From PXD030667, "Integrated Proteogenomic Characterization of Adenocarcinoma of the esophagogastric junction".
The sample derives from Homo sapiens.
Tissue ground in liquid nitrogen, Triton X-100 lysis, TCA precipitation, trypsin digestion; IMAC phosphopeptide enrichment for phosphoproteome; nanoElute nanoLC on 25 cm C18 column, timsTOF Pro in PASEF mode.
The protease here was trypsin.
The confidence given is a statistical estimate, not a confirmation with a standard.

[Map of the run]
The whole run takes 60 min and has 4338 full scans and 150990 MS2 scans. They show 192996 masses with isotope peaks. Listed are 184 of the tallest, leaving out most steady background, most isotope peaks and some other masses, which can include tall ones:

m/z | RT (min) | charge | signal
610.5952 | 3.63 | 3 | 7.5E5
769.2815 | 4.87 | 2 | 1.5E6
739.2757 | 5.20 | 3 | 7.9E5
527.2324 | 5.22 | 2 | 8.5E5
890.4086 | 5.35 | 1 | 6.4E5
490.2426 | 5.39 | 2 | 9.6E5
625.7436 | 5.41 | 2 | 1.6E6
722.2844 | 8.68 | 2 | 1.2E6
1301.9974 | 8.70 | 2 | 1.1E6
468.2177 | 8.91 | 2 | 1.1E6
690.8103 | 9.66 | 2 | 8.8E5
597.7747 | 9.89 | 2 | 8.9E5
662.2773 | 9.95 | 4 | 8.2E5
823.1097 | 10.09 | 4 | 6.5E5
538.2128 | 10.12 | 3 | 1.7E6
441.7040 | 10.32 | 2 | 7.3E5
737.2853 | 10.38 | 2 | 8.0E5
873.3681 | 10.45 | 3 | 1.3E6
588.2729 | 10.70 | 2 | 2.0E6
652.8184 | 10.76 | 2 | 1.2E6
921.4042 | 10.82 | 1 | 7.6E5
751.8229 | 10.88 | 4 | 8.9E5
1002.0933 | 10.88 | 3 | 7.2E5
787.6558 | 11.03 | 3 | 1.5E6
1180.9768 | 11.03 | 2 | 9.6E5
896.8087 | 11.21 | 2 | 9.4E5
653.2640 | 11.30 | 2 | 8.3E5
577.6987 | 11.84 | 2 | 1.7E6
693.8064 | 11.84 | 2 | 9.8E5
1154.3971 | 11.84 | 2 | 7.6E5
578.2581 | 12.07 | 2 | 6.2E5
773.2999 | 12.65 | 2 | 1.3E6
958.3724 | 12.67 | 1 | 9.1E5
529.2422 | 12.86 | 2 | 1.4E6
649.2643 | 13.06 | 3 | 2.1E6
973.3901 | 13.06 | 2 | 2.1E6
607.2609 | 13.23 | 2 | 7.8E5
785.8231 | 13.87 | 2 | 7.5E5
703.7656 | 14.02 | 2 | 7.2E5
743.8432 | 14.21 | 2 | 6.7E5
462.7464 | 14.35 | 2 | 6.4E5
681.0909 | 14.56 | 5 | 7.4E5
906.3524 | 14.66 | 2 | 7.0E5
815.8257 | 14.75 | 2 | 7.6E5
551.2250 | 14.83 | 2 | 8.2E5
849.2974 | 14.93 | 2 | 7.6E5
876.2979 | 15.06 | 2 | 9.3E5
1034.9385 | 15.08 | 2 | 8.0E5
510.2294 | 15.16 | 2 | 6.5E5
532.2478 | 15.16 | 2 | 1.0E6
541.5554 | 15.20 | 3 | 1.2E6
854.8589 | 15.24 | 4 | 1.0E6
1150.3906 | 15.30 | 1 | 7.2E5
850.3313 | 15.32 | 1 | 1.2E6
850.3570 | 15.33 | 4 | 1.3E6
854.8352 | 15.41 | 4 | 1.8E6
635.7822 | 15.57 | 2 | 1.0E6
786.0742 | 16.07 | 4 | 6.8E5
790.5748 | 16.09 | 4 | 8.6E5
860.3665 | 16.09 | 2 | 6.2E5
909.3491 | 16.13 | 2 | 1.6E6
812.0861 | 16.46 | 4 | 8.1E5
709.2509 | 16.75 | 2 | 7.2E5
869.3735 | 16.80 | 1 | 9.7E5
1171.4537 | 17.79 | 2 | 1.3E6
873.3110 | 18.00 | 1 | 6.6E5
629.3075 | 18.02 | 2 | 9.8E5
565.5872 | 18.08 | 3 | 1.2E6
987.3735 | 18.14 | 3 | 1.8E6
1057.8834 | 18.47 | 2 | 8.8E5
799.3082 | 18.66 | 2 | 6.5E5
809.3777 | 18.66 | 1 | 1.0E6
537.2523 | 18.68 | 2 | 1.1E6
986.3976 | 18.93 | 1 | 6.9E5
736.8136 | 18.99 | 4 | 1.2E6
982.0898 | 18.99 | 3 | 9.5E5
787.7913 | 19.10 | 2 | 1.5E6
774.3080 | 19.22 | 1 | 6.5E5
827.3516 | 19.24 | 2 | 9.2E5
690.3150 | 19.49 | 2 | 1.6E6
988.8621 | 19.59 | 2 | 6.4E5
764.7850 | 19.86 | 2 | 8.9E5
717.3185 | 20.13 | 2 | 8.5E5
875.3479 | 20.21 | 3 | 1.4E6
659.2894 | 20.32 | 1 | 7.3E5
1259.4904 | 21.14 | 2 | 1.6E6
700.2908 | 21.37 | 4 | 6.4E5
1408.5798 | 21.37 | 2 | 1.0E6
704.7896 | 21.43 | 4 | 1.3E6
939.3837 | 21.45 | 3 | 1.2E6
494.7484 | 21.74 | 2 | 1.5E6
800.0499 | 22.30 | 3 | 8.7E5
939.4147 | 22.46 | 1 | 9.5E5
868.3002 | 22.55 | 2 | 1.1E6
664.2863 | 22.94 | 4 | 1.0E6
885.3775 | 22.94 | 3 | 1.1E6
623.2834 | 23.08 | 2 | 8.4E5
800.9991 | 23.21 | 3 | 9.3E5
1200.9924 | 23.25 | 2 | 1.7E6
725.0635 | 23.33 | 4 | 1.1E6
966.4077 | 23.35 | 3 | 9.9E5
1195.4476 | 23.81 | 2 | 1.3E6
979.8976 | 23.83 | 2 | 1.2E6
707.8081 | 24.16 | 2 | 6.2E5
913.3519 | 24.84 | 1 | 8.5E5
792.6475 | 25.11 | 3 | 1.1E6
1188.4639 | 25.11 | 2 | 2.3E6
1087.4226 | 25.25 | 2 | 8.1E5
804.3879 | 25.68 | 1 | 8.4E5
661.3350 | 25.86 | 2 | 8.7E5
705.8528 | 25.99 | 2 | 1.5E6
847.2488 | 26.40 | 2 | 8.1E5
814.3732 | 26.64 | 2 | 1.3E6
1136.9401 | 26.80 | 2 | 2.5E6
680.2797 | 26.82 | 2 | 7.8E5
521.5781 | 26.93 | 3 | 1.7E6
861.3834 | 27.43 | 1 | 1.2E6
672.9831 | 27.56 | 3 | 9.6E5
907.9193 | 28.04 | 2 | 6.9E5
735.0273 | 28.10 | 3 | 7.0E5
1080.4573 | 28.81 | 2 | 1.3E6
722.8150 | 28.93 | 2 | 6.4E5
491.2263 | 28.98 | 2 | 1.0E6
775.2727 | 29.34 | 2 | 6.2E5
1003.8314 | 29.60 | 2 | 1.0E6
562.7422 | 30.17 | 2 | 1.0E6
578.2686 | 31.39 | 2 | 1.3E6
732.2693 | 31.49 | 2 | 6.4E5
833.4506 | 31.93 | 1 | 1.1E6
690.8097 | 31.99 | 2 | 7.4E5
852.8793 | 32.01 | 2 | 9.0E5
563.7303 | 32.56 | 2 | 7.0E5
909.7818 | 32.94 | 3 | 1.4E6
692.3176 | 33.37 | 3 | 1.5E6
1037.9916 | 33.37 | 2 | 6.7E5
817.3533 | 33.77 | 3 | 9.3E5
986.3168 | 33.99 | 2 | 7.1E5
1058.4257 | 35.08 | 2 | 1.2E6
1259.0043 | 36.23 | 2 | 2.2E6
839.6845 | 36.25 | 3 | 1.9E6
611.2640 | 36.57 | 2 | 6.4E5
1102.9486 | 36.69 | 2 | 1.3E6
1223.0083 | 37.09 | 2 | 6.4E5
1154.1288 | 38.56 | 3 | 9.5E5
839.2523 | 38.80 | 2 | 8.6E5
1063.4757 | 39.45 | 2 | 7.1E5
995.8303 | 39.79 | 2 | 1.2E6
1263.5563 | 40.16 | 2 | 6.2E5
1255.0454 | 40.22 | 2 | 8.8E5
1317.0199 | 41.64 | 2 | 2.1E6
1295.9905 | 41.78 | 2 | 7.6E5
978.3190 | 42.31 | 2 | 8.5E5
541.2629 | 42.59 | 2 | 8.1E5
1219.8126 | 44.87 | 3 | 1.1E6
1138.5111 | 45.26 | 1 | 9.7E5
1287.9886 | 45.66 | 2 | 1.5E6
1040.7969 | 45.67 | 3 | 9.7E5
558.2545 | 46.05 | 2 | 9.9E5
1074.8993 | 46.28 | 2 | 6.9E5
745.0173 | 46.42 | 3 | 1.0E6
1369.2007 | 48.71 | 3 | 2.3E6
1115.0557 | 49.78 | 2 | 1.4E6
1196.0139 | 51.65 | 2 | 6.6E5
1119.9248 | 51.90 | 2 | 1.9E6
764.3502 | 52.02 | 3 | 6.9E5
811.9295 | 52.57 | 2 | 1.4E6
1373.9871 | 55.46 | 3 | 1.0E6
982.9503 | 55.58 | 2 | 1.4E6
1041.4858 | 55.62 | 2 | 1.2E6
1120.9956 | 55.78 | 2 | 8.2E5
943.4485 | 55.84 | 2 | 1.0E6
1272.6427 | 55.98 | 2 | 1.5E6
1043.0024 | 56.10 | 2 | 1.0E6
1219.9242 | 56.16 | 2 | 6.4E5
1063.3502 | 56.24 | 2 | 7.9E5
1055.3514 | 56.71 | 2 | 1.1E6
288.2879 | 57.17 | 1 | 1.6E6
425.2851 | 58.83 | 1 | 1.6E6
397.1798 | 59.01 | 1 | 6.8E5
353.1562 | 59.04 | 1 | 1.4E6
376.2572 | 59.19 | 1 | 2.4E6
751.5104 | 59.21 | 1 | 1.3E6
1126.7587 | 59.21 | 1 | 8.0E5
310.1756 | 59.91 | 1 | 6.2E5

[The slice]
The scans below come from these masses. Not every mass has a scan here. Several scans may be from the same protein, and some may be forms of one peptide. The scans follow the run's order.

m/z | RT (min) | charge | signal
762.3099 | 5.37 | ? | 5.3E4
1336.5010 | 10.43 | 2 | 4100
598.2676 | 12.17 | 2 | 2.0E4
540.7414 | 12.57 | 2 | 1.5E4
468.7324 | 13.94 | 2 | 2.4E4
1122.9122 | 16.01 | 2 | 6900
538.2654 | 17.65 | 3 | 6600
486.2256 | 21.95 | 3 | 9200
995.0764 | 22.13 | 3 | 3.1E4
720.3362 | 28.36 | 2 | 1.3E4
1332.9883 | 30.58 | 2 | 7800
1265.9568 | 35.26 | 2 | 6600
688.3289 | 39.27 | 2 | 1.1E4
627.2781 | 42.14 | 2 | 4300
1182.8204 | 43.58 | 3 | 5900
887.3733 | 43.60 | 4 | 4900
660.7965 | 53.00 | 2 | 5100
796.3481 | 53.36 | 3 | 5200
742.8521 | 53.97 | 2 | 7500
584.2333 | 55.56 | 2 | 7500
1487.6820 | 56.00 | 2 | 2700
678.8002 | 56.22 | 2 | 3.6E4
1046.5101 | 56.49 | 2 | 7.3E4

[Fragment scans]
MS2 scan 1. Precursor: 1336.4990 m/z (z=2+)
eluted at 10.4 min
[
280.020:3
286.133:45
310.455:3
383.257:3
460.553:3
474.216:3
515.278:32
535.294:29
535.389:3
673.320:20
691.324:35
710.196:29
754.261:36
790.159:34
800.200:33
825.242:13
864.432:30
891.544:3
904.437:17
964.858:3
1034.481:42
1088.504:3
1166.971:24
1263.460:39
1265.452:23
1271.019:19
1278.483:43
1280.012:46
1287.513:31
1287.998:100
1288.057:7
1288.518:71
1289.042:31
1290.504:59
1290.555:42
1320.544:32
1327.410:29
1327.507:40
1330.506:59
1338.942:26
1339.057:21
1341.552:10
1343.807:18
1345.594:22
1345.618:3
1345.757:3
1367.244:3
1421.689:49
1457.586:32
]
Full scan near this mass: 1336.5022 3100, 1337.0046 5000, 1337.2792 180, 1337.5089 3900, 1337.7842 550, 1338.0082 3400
Peak annotations: none
Best hit: no peptide assigned

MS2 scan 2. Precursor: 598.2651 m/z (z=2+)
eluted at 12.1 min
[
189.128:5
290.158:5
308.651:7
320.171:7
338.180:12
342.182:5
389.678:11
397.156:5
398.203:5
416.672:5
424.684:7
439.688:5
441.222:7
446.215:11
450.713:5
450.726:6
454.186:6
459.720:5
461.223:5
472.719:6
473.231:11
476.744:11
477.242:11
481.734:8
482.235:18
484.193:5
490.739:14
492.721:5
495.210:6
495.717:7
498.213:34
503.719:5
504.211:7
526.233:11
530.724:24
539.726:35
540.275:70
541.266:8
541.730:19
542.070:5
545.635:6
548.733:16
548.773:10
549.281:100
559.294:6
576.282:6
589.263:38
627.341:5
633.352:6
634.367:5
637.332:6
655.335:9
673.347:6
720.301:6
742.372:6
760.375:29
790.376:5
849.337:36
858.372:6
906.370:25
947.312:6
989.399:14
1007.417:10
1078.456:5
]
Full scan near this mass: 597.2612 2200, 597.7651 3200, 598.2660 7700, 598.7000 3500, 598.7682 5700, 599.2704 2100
Peak annotations: 549.281 (p-H3PO4++), 589.263 (p-H2O++), 539.726 (b10++), 498.213 (y9++), 760.375 (y8-H3PO4), 906.370 (b8), 530.724 (b10-H2O++), 541.730 (y10++), 989.399 (b9-H2O), 490.739 (b10-H3PO4++), 338.180 (b3), 1007.417 (b9), 320.171 (b3-H2O), 504.211 (b9++), 720.301 (b6), 495.210 (b9-H2O++), 858.372 (y8), 673.347 (y7-H3PO4), 1078.456 (b10)
Best hit: LSHSS(ph)KGETAV, weak, 50% / LSHS(ph)SKGETAV, weak, 50%
The peaks do not settle the modification site.
From: Frizzled-7 (FZD7, O75084)

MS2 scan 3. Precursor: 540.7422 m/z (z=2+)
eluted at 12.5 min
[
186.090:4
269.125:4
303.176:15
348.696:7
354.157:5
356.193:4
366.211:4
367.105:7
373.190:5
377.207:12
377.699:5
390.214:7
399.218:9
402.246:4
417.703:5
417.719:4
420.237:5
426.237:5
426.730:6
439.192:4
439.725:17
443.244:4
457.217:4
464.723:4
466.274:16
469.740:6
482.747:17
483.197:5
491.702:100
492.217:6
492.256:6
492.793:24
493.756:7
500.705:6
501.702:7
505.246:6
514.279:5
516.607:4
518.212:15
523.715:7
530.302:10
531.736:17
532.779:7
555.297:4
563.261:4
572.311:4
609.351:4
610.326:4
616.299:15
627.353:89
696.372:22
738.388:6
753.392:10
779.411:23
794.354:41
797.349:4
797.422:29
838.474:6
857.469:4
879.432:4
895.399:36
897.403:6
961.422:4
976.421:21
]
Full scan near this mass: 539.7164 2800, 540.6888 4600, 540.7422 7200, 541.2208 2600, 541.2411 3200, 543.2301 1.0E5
Peak annotations: 627.353 (y5), 794.354 (y6), 895.399 (y7), 797.422 (y7-H3PO4), 696.372 (y6-H3PO4), 531.736 (p-H2O++), 303.176 (y2), 530.302 (y4), 399.218 (y7-H3PO4++), 348.696 (y6-H3PO4++), 402.246 (y3), 356.193 (int(QVQ)), 269.125 (b3-H2O), 610.326 (y5-NH3), 186.090 (b2), 439.192 (y7-H2O++)
Best hit: NATS(ph)PQVQR, very strong, 99%
From: Serine/threonine-protein kinase 3 (STK3, Q13188)

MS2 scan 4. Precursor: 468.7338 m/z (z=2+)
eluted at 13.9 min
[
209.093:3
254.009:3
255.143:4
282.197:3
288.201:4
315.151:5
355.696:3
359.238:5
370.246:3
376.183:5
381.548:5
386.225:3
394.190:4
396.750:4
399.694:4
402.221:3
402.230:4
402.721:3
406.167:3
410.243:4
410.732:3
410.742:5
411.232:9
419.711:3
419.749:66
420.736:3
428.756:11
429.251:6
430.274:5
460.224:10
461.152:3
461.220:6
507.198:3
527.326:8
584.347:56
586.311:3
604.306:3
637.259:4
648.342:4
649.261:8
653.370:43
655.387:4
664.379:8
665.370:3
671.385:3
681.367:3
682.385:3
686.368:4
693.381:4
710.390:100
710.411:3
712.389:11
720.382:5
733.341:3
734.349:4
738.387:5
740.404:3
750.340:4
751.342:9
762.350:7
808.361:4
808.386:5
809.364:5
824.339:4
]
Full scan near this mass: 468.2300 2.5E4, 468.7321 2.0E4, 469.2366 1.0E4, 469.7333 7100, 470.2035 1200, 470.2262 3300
Peak annotations: 710.390 (y8-H3PO4), 419.749 (p-H3PO4++), 584.347 (y6), 653.370 (y7-H3PO4), 460.224 (p-NH3++), 751.342 (y7), 527.326 (y5), 649.261 (b7), 664.379 (b8-H3PO4), 762.350 (b8), 359.238 (y3), 430.274 (y4), 255.143 (b3-H3PO4), 808.361 (y8), 288.201 (y2), 733.341 (y7-H2O), 507.198 (b5), 355.696 (y8-H3PO4++)
Best hit: KGS(ph)GPAALR, very strong, 99%
From: Mannosyl-oligosaccharide 1,2-alpha-mannosidase IA (MAN1A1, P33908)

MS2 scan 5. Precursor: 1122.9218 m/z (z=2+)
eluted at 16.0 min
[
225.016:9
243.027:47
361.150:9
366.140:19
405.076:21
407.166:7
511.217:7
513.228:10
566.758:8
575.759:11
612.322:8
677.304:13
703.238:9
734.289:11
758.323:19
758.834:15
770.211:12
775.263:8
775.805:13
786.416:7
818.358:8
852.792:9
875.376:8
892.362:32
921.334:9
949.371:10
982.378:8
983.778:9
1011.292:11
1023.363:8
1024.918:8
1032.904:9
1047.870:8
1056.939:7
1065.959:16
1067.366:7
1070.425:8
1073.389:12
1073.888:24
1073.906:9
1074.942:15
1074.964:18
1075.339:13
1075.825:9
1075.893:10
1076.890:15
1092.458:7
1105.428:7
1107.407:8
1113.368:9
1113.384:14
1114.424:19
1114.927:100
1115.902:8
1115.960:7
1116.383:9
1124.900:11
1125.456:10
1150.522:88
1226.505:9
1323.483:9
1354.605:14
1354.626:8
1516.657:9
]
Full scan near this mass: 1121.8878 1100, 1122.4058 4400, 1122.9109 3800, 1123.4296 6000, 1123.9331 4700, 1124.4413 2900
Peak annotations: none
Best hit: no reliable match

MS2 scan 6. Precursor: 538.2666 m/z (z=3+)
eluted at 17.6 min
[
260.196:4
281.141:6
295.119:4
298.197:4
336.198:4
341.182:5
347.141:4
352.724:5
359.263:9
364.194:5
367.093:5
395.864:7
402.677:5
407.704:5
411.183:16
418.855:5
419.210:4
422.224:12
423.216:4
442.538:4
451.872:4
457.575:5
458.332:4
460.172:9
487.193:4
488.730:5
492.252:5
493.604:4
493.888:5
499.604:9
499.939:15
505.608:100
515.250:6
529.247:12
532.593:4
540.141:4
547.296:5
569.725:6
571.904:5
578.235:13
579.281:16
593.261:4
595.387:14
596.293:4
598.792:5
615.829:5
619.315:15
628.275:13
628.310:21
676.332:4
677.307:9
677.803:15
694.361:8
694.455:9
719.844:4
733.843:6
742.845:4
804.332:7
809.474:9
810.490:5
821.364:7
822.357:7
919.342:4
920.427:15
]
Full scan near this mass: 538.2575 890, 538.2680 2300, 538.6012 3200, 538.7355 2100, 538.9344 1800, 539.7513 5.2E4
Peak annotations: 505.608 (p-H3PO4+++), 628.310 (b11-H3PO4++), 411.183 (b7-H3PO4++), 920.427 (b8-H3PO4), 595.387 (y5), 578.235 (b9++), 529.247 (b9-H3PO4++), 422.224 (b3), 694.455 (y6), 460.172 (b7++), 809.474 (y7), 359.263 (y3), 677.307 (b11++), 821.364 (b7-H3PO4), 733.843 (b12++), 569.725 (b9-NH3++), 547.296 (y10-H3PO4++), 615.829 (y11-H3PO4++), 260.196 (y2), 458.332 (y4), 919.342 (b7), 532.593 (p-NH3+++), 596.293 (y10++), 719.844 (y12-H2O++), 295.119 (b4++), 298.197 (y5++)
Best hit: RQHS(ph)SQDVHVVLK, moderate, 70% / RQHSS(ph)QDVHVVLK, very weak, 25%
The peaks do not settle the modification site.
From: NSFL1 cofactor p47 (NSFL1C, Q9UNZ2)

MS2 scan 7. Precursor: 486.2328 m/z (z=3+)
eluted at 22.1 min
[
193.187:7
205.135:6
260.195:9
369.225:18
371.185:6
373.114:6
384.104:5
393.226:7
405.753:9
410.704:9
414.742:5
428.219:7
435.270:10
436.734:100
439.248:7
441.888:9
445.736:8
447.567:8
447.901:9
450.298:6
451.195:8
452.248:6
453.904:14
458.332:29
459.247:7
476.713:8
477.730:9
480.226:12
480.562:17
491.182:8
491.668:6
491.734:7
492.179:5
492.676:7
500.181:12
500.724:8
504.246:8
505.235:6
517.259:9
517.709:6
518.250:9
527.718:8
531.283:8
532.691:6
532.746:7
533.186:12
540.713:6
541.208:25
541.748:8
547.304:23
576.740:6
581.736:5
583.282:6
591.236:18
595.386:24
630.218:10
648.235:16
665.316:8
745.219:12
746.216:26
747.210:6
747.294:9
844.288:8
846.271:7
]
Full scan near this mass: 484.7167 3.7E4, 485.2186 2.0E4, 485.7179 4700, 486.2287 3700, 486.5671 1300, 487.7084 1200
Peak annotations: 458.332 (y4), 746.216 (b6-NH3), 541.208 (b9-NH3++), 595.386 (y5), 547.304 (y10-H3PO4++), 480.562 (p-NH3+++), 500.181 (b8++), 745.219 (b6-H2O), 480.226 (p-H2O+++), 435.270 (int(VHVV)), 260.195 (y2), 451.195 (b8-H3PO4++), 844.288 (b7-H2O), 500.724 (b9-H3PO4++), 491.182 (b8-H2O++), 540.713 (b9-H2O++), 373.114 (b6-H2O++), 491.668 (b8-NH3++)
Best hit: QHS(ph)SQDVHVVLK, weak, 55% / QHSS(ph)QDVHVVLK, very weak, 30%
The peaks do not settle the modification site.
From: NSFL1 cofactor p47 (NSFL1C, Q9UNZ2)

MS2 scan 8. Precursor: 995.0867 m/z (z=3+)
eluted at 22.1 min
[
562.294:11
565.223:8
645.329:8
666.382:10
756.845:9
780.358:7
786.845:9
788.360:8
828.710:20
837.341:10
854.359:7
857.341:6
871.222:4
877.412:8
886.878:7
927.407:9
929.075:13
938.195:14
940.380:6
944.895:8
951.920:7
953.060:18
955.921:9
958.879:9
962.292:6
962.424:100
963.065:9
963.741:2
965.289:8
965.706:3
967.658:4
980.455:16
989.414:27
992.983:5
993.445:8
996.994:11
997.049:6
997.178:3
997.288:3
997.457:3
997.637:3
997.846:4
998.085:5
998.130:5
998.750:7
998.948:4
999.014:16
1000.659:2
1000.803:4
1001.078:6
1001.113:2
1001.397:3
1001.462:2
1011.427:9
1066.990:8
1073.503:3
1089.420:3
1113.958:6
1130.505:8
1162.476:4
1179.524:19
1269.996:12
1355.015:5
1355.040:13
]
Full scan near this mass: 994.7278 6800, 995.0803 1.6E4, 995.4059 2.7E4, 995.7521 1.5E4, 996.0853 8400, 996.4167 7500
Peak annotations: none
Best hit: unknown

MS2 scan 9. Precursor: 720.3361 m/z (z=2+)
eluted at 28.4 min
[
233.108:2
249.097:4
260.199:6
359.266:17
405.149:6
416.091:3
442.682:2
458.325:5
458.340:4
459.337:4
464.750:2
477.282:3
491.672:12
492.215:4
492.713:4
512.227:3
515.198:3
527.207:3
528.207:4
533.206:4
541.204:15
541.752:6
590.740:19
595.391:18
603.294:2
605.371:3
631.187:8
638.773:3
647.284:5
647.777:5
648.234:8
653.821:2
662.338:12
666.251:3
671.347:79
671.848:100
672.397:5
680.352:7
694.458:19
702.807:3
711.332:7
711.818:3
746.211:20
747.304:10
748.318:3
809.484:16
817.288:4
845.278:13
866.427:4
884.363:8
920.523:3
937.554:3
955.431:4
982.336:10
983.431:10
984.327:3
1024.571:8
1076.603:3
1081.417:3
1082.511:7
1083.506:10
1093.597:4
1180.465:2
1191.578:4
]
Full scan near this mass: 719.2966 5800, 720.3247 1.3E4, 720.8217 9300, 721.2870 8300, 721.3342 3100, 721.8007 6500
Peak annotations: 671.848 (p-H3PO4++ 13C), 671.347 (p-H3PO4++), 746.211 (b6), 590.740 (b10++), 694.458 (y6), 595.391 (y5), 359.266 (y3), 809.484 (y7), 541.204 (b9++), 845.278 (b7), 491.672 (b8++), 982.336 (b8), 983.431 (b9-H3PO4), 747.304 (b7-H3PO4), 648.234 (b6-H3PO4), 631.187 (b5), 884.363 (b8-H3PO4), 1024.571 (y9), 711.332 (p-H2O++), 1082.511 (b10-H3PO4), 541.752 (b10-H3PO4++), 405.149 (b4-H3PO4), 260.199 (y2), 647.284 (b11++), 492.713 (b9-H3PO4++ 13C), 249.097 (b2), 533.206 (b5-H3PO4), 817.288 (a7), 458.340 (y4), 1191.578 (y10), 1093.597 (y10-H3PO4), 492.215 (b9-H3PO4++), 638.773 (b11-NH3++), 1081.417 (b9), 711.818 (p-NH3++), 920.523 (y8-NH3), 416.091 (b3), 937.554 (y8), 442.682 (b8-H3PO4++), 1180.465 (b10)
Best hit: (pyro)-QHS(ph)SQDVHVVLK, very strong, 98%
From: NSFL1 cofactor p47 (NSFL1C, Q9UNZ2)

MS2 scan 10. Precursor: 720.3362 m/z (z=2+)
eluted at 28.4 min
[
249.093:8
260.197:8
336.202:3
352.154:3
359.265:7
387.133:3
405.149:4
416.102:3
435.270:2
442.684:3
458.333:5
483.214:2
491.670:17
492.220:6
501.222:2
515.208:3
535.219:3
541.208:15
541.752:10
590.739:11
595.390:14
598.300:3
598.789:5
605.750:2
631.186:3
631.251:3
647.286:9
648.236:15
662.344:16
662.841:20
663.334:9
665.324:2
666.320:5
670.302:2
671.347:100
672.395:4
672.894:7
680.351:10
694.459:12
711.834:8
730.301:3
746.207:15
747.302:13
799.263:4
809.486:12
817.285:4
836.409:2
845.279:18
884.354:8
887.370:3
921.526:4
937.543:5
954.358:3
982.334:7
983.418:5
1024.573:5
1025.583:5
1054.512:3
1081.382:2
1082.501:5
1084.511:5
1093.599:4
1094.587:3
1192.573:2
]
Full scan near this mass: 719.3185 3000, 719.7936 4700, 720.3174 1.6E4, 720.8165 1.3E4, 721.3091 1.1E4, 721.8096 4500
Same precursor as scan 9 and at about the same time. The peaks in common include scan 9's y2, y3, y4, y5, y6, y7, y8 and y9.
Peak annotations: 671.347 (p-H3PO4++), 845.279 (b7), 491.670 (b8++), 746.207 (b6), 648.236 (b6-H3PO4), 541.208 (b9++), 595.390 (y5), 747.302 (b7-H3PO4), 809.486 (y7), 694.459 (y6), 590.739 (b10++), 541.752 (b10-H3PO4++), 647.286 (b11++), 260.197 (y2), 884.354 (b8-H3PO4), 982.334 (b8), 359.265 (y3), 492.220 (b9-H3PO4++), 937.543 (y8), 983.418 (b9-H3PO4), 458.333 (y4), 1082.501 (b10-H3PO4), 1025.583 (y9 13C), 1024.573 (y9), 1093.599 (y10-H3PO4), 405.149 (b4-H3PO4), 817.285 (a7), 442.684 (b8-H3PO4++), 416.102 (b3), 598.300 (b11-H3PO4++), 336.202 (int(VHV)), 631.186 (b5), 435.270 (int(VHVV))
Best hit: (pyro)-QHS(ph)SQDVHVVLK, strong, 95%
From: NSFL1 cofactor p47 (NSFL1C, Q9UNZ2)

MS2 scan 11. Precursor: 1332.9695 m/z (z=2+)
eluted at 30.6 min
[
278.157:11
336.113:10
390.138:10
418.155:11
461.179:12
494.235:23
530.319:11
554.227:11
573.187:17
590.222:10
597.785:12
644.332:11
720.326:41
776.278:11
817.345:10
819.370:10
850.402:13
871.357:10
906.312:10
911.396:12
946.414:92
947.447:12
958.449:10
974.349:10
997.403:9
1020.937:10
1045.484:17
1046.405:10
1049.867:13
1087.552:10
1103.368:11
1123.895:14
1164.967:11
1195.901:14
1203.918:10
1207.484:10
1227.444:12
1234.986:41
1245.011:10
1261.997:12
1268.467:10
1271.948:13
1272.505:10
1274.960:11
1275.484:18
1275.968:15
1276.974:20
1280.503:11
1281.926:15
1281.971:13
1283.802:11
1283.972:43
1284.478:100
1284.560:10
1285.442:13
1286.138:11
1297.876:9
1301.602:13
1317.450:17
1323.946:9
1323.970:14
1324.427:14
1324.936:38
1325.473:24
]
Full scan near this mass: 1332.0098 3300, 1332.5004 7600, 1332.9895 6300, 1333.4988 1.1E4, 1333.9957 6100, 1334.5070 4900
Peak annotations: 1284.478 (p-H3PO4++ 13C), 946.414 (y8), 1283.972 (p-H3PO4++), 720.326 (y6), 494.235 (y4), 1045.484 (y9), 573.187 (b5-NH3), 1323.970 (p-H2O++), 461.179 (b4), 776.278 (b7), 278.157 (y2), 590.222 (b5), 390.138 (b3), 974.349 (b9-H3PO4)
Best hit: C(cam)QTAEADS(ph)ES(ph)DHEVPEPESEMK, strong, 90%
From: Condensin complex subunit 3 (NCAPG, Q9BPX3)

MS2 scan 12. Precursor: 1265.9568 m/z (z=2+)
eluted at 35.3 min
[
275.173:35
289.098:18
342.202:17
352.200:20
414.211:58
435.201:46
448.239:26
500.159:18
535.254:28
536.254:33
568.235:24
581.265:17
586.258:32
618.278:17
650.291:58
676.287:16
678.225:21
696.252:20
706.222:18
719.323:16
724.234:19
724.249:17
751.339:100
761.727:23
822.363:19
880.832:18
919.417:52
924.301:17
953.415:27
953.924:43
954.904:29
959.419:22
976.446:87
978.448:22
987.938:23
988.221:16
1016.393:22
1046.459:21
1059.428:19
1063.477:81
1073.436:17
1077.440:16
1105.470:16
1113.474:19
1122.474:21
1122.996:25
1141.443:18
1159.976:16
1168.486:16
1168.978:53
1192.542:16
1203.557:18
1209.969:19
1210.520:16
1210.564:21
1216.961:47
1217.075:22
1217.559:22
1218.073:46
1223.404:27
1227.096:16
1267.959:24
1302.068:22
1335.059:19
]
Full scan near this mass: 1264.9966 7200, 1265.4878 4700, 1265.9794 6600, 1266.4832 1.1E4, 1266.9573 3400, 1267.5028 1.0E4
Peak annotations: 751.339 (y7), 976.446 (y10), 1063.477 (y11), 650.291 (y6), 919.417 (y9), 1216.961 (p-H3PO4++), 435.201 (y4), 953.924 (y19-H3PO4++ 13C), 275.173 (y3), 536.254 (y5), 1223.404 (b11-H3PO4), 953.415 (y19-H3PO4++), 959.419 (y10-NH3), 1046.459 (y11-NH3), 1210.564 (y12), 822.363 (y8), 724.234 (b6), 289.098 (int(C(cam)GA)), 706.222 (b6-H2O), 1192.542 (y12-H2O)
Best hit: EAC(cam)S(ph)PVS(ph)EGDEFSGPATNTC(cam)GAK, very strong, 98%
From: Solute carrier family 7 member 14 (SLC7A14, Q8TBB6)

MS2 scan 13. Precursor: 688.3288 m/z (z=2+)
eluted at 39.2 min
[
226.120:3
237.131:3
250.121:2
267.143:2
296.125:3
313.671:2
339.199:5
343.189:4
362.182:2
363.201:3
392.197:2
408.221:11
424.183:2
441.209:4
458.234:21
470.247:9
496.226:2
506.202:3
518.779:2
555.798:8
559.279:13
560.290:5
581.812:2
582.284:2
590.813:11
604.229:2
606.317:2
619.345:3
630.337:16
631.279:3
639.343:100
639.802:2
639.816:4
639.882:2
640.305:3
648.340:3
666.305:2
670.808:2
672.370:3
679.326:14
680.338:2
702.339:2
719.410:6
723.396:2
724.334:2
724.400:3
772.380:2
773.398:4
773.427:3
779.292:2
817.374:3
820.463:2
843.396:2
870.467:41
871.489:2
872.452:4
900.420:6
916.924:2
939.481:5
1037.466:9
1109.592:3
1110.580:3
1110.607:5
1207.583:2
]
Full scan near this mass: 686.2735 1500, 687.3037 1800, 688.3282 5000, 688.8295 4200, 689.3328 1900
Peak annotations: 639.343 (p-H3PO4++), 870.467 (y8), 458.234 (y4), 679.326 (p-H2O++), 559.279 (y5), 590.813 (y12-H3PO4++), 408.221 (b5-H3PO4), 1037.466 (y9), 470.247 (y9-H3PO4++), 900.420 (b9-H2O), 719.410 (b8-H3PO4), 939.481 (y9-H3PO4), 339.199 (b4), 441.209 (y4-NH3), 672.370 (y6), 817.374 (b8), 773.427 (y7), 1109.592 (y11-H3PO4), 506.202 (b5), 640.305 (y12++ 13C), 226.120 (b3), 820.463 (b9-H3PO4), 606.317 (b7-H3PO4), 1207.583 (y11), 639.802 (y12++)
Best hit: PAGLS(ph)PTLTPGER, very strong, 99%
From: Transcription cofactor vestigial-like protein 4 (VGLL4, Q14135)

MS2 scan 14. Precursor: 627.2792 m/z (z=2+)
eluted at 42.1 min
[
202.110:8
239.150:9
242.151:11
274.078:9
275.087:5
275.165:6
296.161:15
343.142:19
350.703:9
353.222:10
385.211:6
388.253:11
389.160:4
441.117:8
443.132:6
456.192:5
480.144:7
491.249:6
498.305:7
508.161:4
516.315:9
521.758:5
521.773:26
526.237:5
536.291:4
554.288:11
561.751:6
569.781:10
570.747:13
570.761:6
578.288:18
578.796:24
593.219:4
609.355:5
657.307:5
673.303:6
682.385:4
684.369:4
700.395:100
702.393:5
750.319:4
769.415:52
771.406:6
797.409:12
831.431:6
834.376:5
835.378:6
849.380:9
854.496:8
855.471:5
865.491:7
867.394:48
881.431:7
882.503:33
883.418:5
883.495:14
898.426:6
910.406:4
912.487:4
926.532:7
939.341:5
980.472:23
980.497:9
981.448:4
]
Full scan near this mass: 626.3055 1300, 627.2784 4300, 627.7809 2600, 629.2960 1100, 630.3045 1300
Peak annotations: 700.395 (y6), 769.415 (y7-H3PO4), 867.394 (y7), 882.503 (y8-H3PO4), 521.773 (y9-H3PO4++), 980.472 (y8), 578.288 (p-H3PO4++), 242.151 (int(QL)), 388.253 (y3), 554.288 (int(PSQLQ)), 516.315 (y4), 350.703 (y6++), 849.380 (y7-H2O), 441.117 (int(C(cam)LS(ph))), 498.305 (y4-H2O), 480.144 (int(S(ph)PSQ)), 881.431 (b8-H3PO4), 570.761 (y9++), 561.751 (y9-H2O++), 385.211 (y7-H3PO4++), 456.192 (b4-H3PO4), 682.385 (y6-H2O)
Best hit: (ac)-AC(cam)LS(ph)PSQLQK, very strong, 99%
From: Phytanoyl-CoA dioxygenase domain-containing protein 1 (PHYHD1, Q5SRE7)

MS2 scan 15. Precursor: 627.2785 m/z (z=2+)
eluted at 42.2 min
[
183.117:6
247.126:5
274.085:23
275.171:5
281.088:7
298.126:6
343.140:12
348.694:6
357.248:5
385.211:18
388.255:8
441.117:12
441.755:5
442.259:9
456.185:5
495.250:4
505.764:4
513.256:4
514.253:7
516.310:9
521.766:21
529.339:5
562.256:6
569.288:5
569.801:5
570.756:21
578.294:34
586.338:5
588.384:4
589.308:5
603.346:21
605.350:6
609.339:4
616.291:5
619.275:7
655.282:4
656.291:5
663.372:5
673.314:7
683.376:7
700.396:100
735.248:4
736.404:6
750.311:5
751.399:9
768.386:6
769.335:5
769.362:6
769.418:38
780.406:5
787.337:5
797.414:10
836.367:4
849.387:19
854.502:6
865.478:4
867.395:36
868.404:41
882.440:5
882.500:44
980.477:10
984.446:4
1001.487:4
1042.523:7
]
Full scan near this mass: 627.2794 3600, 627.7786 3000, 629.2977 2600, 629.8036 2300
The same precursor as scan 14 and at about the same time. The peaks in common include scan 14's y3, y4, y6, y7, y8 and y9++.
Peak annotations: 700.396 (y6), 882.500 (y8-H3PO4), 769.418 (y7-H3PO4), 867.395 (y7), 578.294 (p-H3PO4++), 274.085 (b2), 521.766 (y9-H3PO4++), 570.756 (y9++), 603.346 (y5), 849.387 (y7-H2O), 385.211 (y7-H3PO4++), 441.117 (int(C(cam)LS(ph))), 980.477 (y8), 516.310 (y4), 388.255 (y3), 1042.523 (y9-H3PO4), 281.088 (int(LS(ph))), 683.376 (y6-NH3), 275.171 (y2), 456.185 (b4-H3PO4), 441.755 (y8-H3PO4++)
Best hit: (ac)-AC(cam)LS(ph)PSQLQK, very strong, 99%
From: Phytanoyl-CoA dioxygenase domain-containing protein 1 (PHYHD1, Q5SRE7)

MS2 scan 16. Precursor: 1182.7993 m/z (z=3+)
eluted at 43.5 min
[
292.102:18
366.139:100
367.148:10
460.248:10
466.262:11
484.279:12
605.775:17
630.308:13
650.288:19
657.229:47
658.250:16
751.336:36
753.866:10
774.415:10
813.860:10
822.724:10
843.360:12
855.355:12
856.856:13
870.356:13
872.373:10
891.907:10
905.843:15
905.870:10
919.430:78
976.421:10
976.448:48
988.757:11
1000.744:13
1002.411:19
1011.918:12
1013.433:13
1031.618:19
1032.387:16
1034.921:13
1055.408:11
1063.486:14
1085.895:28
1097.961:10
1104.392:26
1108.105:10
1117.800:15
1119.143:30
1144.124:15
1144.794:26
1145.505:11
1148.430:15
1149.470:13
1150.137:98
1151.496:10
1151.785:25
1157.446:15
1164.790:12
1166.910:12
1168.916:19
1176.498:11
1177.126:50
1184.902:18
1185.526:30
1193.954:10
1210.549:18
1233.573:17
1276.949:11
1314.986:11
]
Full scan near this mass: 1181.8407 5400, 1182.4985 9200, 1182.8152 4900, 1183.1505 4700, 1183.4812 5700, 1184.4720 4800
Relative to scan 12, this peptide measures about 1015.48 Da heavier. Shared peaks include scan 12's y6, y7, y9, y10, y11 and y12.
Peak annotations: 1150.137 (p-H3PO4+++), 919.430 (y9), 1177.126 (p-NH3+++), 976.448 (y10), 751.336 (y7), 1085.895 (y20++), 1104.392 (b19++), 1002.411 (y19++), 650.288 (y6), 1168.916 (b20++), 1210.549 (y12), 605.775 (y12++), 1063.486 (y11), 870.356 (b15++), 855.355 (y17-H3PO4++), 484.279 (b5), 1276.949 (b22-H2O++), 1145.505 (b10), 1055.408 (b19-H3PO4++), 466.262 (b5-H2O)
Best hit: EGILADC(cam)EKEAC(cam)S(ph)PVS(ph)EGDEFSGPATNTC(cam)GAK, strong, 90%
From: Solute carrier family 7 member 14 (SLC7A14, Q8TBB6)

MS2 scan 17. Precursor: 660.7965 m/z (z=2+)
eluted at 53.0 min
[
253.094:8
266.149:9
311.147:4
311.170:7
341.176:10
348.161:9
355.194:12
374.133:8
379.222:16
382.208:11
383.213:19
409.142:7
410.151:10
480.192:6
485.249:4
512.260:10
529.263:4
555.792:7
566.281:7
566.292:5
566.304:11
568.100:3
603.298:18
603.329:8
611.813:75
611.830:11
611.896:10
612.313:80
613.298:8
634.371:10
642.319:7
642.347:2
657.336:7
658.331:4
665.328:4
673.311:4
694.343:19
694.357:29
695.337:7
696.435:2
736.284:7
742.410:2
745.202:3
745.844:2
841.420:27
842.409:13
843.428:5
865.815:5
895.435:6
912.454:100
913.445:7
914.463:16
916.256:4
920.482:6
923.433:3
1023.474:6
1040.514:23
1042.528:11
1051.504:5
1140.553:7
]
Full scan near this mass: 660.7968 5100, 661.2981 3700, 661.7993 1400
Peak annotations: 912.454 (y7), 612.313 (p-H3PO4++ 13C), 611.813 (p-H3PO4++), 694.357 (y5), 841.420 (y6), 1040.514 (y8), 382.208 (b4-H3PO4), 253.094 (a2), 311.170 (b3-H3PO4), 657.336 (b6-H3PO4), 895.435 (y7-NH3), 566.292 (y4)
Best hit: S(ph)LQAFQDYIR, very strong, 99%
From: Antiviral innate immune response receptor RIG-I (RIGI, O95786)

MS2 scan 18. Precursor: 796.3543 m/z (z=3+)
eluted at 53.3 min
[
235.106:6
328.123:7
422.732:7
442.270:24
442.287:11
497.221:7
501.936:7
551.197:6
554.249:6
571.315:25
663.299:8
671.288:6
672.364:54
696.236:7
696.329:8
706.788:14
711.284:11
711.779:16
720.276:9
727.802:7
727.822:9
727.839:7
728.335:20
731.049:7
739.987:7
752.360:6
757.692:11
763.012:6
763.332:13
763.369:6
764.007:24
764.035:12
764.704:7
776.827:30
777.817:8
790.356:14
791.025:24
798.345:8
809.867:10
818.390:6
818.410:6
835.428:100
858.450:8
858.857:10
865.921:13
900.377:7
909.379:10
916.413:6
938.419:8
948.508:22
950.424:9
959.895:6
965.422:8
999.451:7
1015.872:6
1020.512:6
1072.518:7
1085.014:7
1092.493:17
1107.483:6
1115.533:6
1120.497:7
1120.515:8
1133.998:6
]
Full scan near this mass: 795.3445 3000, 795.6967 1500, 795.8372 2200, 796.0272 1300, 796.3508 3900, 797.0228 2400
Peak annotations: 835.428 (y7), 672.364 (y6), 776.827 (b14++), 571.315 (y5), 442.270 (y4), 948.508 (y8), 711.779 (b13-H2O++ 13C), 790.356 (p-H2O+++), 865.921 (y15++), 711.284 (b13-H2O++), 720.276 (b13++), 900.377 (b16-NH3++), 1120.497 (y20++), 727.839 (b14-H3PO4++), 818.410 (y7-NH3), 671.288 (b13-H3PO4++), 554.249 (b11-H3PO4++), 1107.483 (b11-H3PO4), 235.106 (int(SF))
Best hit: FGGEVS(ph)PHQDASFLYTEPLGR, strong, 90%
From: Phytanoyl-CoA dioxygenase domain-containing protein 1 (PHYHD1, Q5SRE7)

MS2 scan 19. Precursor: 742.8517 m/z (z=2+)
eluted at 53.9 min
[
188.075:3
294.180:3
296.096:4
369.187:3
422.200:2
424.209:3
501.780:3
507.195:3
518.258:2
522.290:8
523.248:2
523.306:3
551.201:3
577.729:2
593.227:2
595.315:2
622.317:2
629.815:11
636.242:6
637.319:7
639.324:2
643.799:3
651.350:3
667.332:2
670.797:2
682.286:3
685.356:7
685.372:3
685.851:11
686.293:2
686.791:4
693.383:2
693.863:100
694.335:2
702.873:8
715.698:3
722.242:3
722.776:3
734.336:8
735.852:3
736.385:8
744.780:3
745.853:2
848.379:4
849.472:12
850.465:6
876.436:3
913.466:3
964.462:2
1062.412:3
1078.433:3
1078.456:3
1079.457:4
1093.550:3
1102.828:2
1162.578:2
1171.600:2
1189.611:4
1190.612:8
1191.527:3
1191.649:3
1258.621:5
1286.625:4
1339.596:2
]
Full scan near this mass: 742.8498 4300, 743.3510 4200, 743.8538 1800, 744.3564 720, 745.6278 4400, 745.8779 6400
Peak annotations: 693.863 (p-H3PO4++), 849.472 (y7), 629.815 (y11-H3PO4++), 736.385 (y6), 522.290 (y4), 734.336 (p-NH3++), 637.319 (y5), 636.242 (b5), 1258.621 (y11-H3PO4), 1189.611 (y10), 296.096 (b2), 848.379 (b7), 294.180 (y2), 507.195 (b4), 1093.550 (b10-H3PO4), 1191.527 (b10), 651.350 (b6-H3PO4), 1078.456 (b9), 595.315 (y10++), 1171.600 (y10-H2O), 1339.596 (y11-NH3)
Best hit: KS(ph)PNELVDDLFK, very strong, 99%
From: NSFL1 cofactor p47 (NSFL1C, Q9UNZ2)

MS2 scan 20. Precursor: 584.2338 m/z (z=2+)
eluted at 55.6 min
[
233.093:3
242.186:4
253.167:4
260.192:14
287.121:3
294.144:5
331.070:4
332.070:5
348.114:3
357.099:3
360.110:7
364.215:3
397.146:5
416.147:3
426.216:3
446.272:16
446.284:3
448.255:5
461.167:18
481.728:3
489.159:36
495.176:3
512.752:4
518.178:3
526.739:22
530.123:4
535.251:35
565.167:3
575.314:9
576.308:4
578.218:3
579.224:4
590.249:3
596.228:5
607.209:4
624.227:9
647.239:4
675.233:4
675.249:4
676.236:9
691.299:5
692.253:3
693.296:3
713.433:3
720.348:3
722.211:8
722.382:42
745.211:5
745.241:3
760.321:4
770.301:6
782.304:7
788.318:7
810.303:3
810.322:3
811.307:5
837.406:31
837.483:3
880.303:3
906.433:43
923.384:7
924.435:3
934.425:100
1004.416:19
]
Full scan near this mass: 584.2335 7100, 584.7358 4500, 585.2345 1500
Peak annotations: 906.433 (y7-H3PO4), 722.382 (y5), 535.251 (p-H3PO4++), 837.406 (y6), 1004.416 (y7), 446.272 (y3), 260.192 (y2), 624.227 (b5-H3PO4), 575.314 (y4), 722.211 (b5), 923.384 (b7-H3PO4), 331.070 (b2), 242.186 (y2-H2O), 578.218 (int(DFEW)), 810.303 (b6-H3PO4), 233.093 (b2-H3PO4), 495.176 (b4-H3PO4), 348.114 (b3-H3PO4)
Best hit: YS(ph)DFEWLK, very strong, 99%
From: Sorting nexin-12 (SNX12, Q9UMY4)

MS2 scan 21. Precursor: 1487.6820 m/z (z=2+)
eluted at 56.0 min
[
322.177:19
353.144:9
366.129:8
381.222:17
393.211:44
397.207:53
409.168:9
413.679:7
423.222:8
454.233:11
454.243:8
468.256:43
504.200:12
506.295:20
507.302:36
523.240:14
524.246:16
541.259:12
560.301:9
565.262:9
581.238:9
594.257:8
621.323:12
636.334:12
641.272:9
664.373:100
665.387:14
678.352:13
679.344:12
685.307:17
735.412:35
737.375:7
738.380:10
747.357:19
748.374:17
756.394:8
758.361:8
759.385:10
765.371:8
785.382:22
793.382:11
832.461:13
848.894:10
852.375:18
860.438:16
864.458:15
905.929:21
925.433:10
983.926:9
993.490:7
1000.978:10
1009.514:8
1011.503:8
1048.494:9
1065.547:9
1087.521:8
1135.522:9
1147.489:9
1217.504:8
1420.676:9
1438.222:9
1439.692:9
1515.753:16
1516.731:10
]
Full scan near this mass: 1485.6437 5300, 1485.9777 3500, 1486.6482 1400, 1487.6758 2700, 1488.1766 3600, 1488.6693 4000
Peak annotations: 664.373 (y6), 397.207 (int(PALD)), 393.211 (b4), 468.256 (y4), 735.412 (y7), 905.929 (y17-H3PO4++), 506.295 (b5), 322.177 (b3), 747.357 (b8-H2O), 381.222 (y3), 1515.753 (y14), 860.438 (b9-H2O), 864.458 (y8), 678.352 (b7), 621.323 (b6), 541.259 (int(PALDGS)), 1048.494 (b11-H2O), 765.371 (b8), 1009.514 (b10), 758.361 (y14++), 993.490 (y9), 737.375 (a8)
Best hit: (pyro)-QLPALDGSLMGPES(ph)PPAQEEEAPVSPHK, very strong, 98%
From: Protein KRI1 homolog (KRI1, Q8N9T8)

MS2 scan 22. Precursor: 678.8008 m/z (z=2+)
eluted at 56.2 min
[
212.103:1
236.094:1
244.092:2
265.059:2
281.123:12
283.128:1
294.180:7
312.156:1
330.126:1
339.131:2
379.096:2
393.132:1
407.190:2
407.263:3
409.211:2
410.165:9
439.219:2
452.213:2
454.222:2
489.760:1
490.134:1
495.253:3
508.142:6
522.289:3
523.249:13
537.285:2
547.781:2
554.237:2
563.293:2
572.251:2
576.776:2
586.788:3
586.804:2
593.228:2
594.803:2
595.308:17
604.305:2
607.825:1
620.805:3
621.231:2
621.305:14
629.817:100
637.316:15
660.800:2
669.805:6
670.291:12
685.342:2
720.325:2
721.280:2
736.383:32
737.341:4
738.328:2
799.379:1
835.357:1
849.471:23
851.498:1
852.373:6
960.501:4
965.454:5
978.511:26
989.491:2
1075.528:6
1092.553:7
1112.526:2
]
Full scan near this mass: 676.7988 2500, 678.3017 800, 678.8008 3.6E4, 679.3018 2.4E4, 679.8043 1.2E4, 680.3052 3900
Relative to scan 19, this peptide measures about 128.10 Da lighter. Recurring here: that scan's y2, y4, y5, y6, y7 and y10++. Shifted by that mass: scan 19's b4 to 379.096 (b3 here), b5 to 508.142 (b4 here).
Peak annotations: 629.817 (p-H3PO4++), 736.383 (y6), 978.511 (y8), 849.471 (y7), 595.308 (y10++), 637.316 (y5), 523.249 (b5-H3PO4), 281.123 (b3-H3PO4), 670.291 (p-NH3++), 410.165 (b4-H3PO4), 294.180 (y2), 1092.553 (y9), 852.373 (b8-H3PO4), 669.805 (p-H2O++), 1075.528 (y9-NH3), 508.142 (b4), 965.454 (b9-H3PO4), 960.501 (y8-H2O), 737.341 (b7-H3PO4), 407.263 (y3), 586.788 (y10-NH3++), 522.289 (y4), 1112.526 (b10-H3PO4), 621.231 (b5), 244.092 (int(NE)), 379.096 (b3), 593.228 (a5), 265.059 (b2), 490.134 (b4-H2O), 330.126 (int(VDD)), 212.103 (int(PN)), 489.760 (y8++)
Best hit: S(ph)PNELVDDLFK, very strong, 99%
From: NSFL1 cofactor p47 (NSFL1C, Q9UNZ2)

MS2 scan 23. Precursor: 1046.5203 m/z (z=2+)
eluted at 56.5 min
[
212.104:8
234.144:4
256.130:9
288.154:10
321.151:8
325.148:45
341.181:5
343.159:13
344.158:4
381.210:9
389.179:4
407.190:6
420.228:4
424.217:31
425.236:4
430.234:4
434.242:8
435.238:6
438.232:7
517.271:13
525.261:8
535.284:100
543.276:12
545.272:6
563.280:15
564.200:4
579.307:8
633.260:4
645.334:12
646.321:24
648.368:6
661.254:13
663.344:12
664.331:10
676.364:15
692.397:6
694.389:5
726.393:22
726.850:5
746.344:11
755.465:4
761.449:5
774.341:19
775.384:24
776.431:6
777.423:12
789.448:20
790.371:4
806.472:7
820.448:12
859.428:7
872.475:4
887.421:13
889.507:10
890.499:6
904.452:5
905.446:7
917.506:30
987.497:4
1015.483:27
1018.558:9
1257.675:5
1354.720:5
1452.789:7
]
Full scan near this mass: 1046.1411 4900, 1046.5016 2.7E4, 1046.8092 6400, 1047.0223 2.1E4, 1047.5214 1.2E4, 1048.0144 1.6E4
Peak annotations: 535.284 (y5), 325.148 (b4-H2O), 424.217 (b5-H2O), 775.384 (y14++), 646.321 (y6-NH3), 726.393 (y14-H3PO4++), 517.271 (y5-H2O), 661.254 (int(PPGS(ph)LE)), 343.159 (b4), 543.276 (b6), 663.344 (y6), 645.334 (y6-H2O), 889.507 (y8), 288.154 (int(SVT)), 381.210 (y3), 256.130 (b3), 1018.558 (y9), 525.261 (b6-H2O), 438.232 (y4), 776.431 (y7), 726.850 (y13++), 1257.675 (y12-H3PO4), 1354.720 (y13-H3PO4), 234.144 (y2), 389.179 (int(PGFS)), 420.228 (y4-H2O), 564.200 (int(PGS(ph)LE)), 872.475 (y8-NH3)
Best hit: (ac)-AAASVTPPGS(ph)LELLQPGFSK, very strong, 99%
From: TNF receptor-associated factor 2 (TRAF2, Q12933)

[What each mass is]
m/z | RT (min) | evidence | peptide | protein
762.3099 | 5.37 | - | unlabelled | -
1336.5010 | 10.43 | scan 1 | unlabelled | -
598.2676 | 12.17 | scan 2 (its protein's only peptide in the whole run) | LSHSS(ph)KGETAV (site uncertain) | FZD7 (rests on one peptide)
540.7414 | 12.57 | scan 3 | NATS(ph)PQVQR | STK3
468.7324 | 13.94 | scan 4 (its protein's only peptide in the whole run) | KGS(ph)GPAALR | MAN1A1 (rests on one peptide)
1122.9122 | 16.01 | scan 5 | unlabelled | -
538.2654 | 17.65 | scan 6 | RQHS(ph)SQDVHVVLK (site uncertain) | NSFL1C
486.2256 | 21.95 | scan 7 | QHS(ph)SQDVHVVLK (site uncertain) | NSFL1C
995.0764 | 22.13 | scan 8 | unlabelled | -
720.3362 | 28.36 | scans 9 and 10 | (pyro)-QHS(ph)SQDVHVVLK | NSFL1C
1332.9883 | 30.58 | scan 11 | C(cam)QTAEADS(ph)ES(ph)DHEVPEPESEMK | NCAPG
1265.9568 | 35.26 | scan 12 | EAC(cam)S(ph)PVS(ph)EGDEFSGPATNTC(cam)GAK | SLC7A14
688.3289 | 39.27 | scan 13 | PAGLS(ph)PTLTPGER | VGLL4
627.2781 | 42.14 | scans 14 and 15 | (ac)-AC(cam)LS(ph)PSQLQK | PHYHD1
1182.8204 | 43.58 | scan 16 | EGILADC(cam)EKEAC(cam)S(ph)PVS(ph)EGDEFSGPATNTC(cam)GAK | SLC7A14
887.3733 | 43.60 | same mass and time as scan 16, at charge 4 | EGILADC(cam)EKEAC(cam)S(ph)PVS(ph)EGDEFSGPATNTC(cam)GAK | SLC7A14
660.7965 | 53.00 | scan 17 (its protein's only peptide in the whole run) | S(ph)LQAFQDYIR | RIGI (rests on one peptide)
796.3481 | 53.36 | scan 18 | FGGEVS(ph)PHQDASFLYTEPLGR | PHYHD1
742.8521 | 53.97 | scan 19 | KS(ph)PNELVDDLFK | NSFL1C
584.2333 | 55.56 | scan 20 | YS(ph)DFEWLK | SNX12
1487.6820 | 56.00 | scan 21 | (pyro)-QLPALDGSLMGPES(ph)PPAQEEEAPVSPHK | KRI1
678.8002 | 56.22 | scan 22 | S(ph)PNELVDDLFK | NSFL1C
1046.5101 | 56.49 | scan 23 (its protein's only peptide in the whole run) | (ac)-AAASVTPPGS(ph)LELLQPGFSK | TRAF2 (rests on one peptide)

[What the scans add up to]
- Scans 6, 7, 9, 10, 19 and 22: 4 peptides of NSFL1 cofactor p47 (NSFL1C, Q9UNZ2). These scans cover residues 113-124 and 173-185 of its 370 residues.
- Scans 12 and 16: 2 peptides of Solute carrier family 7 member 14 (SLC7A14, Q8TBB6). These scans cover residues 453-484 of its 771 residues.
- Scans 14, 15 and 18: 2 peptides of Phytanoyl-CoA dioxygenase domain-containing protein 1 (PHYHD1, Q5SRE7). These scans cover residues 2-11 and 149-169 of its 291 residues.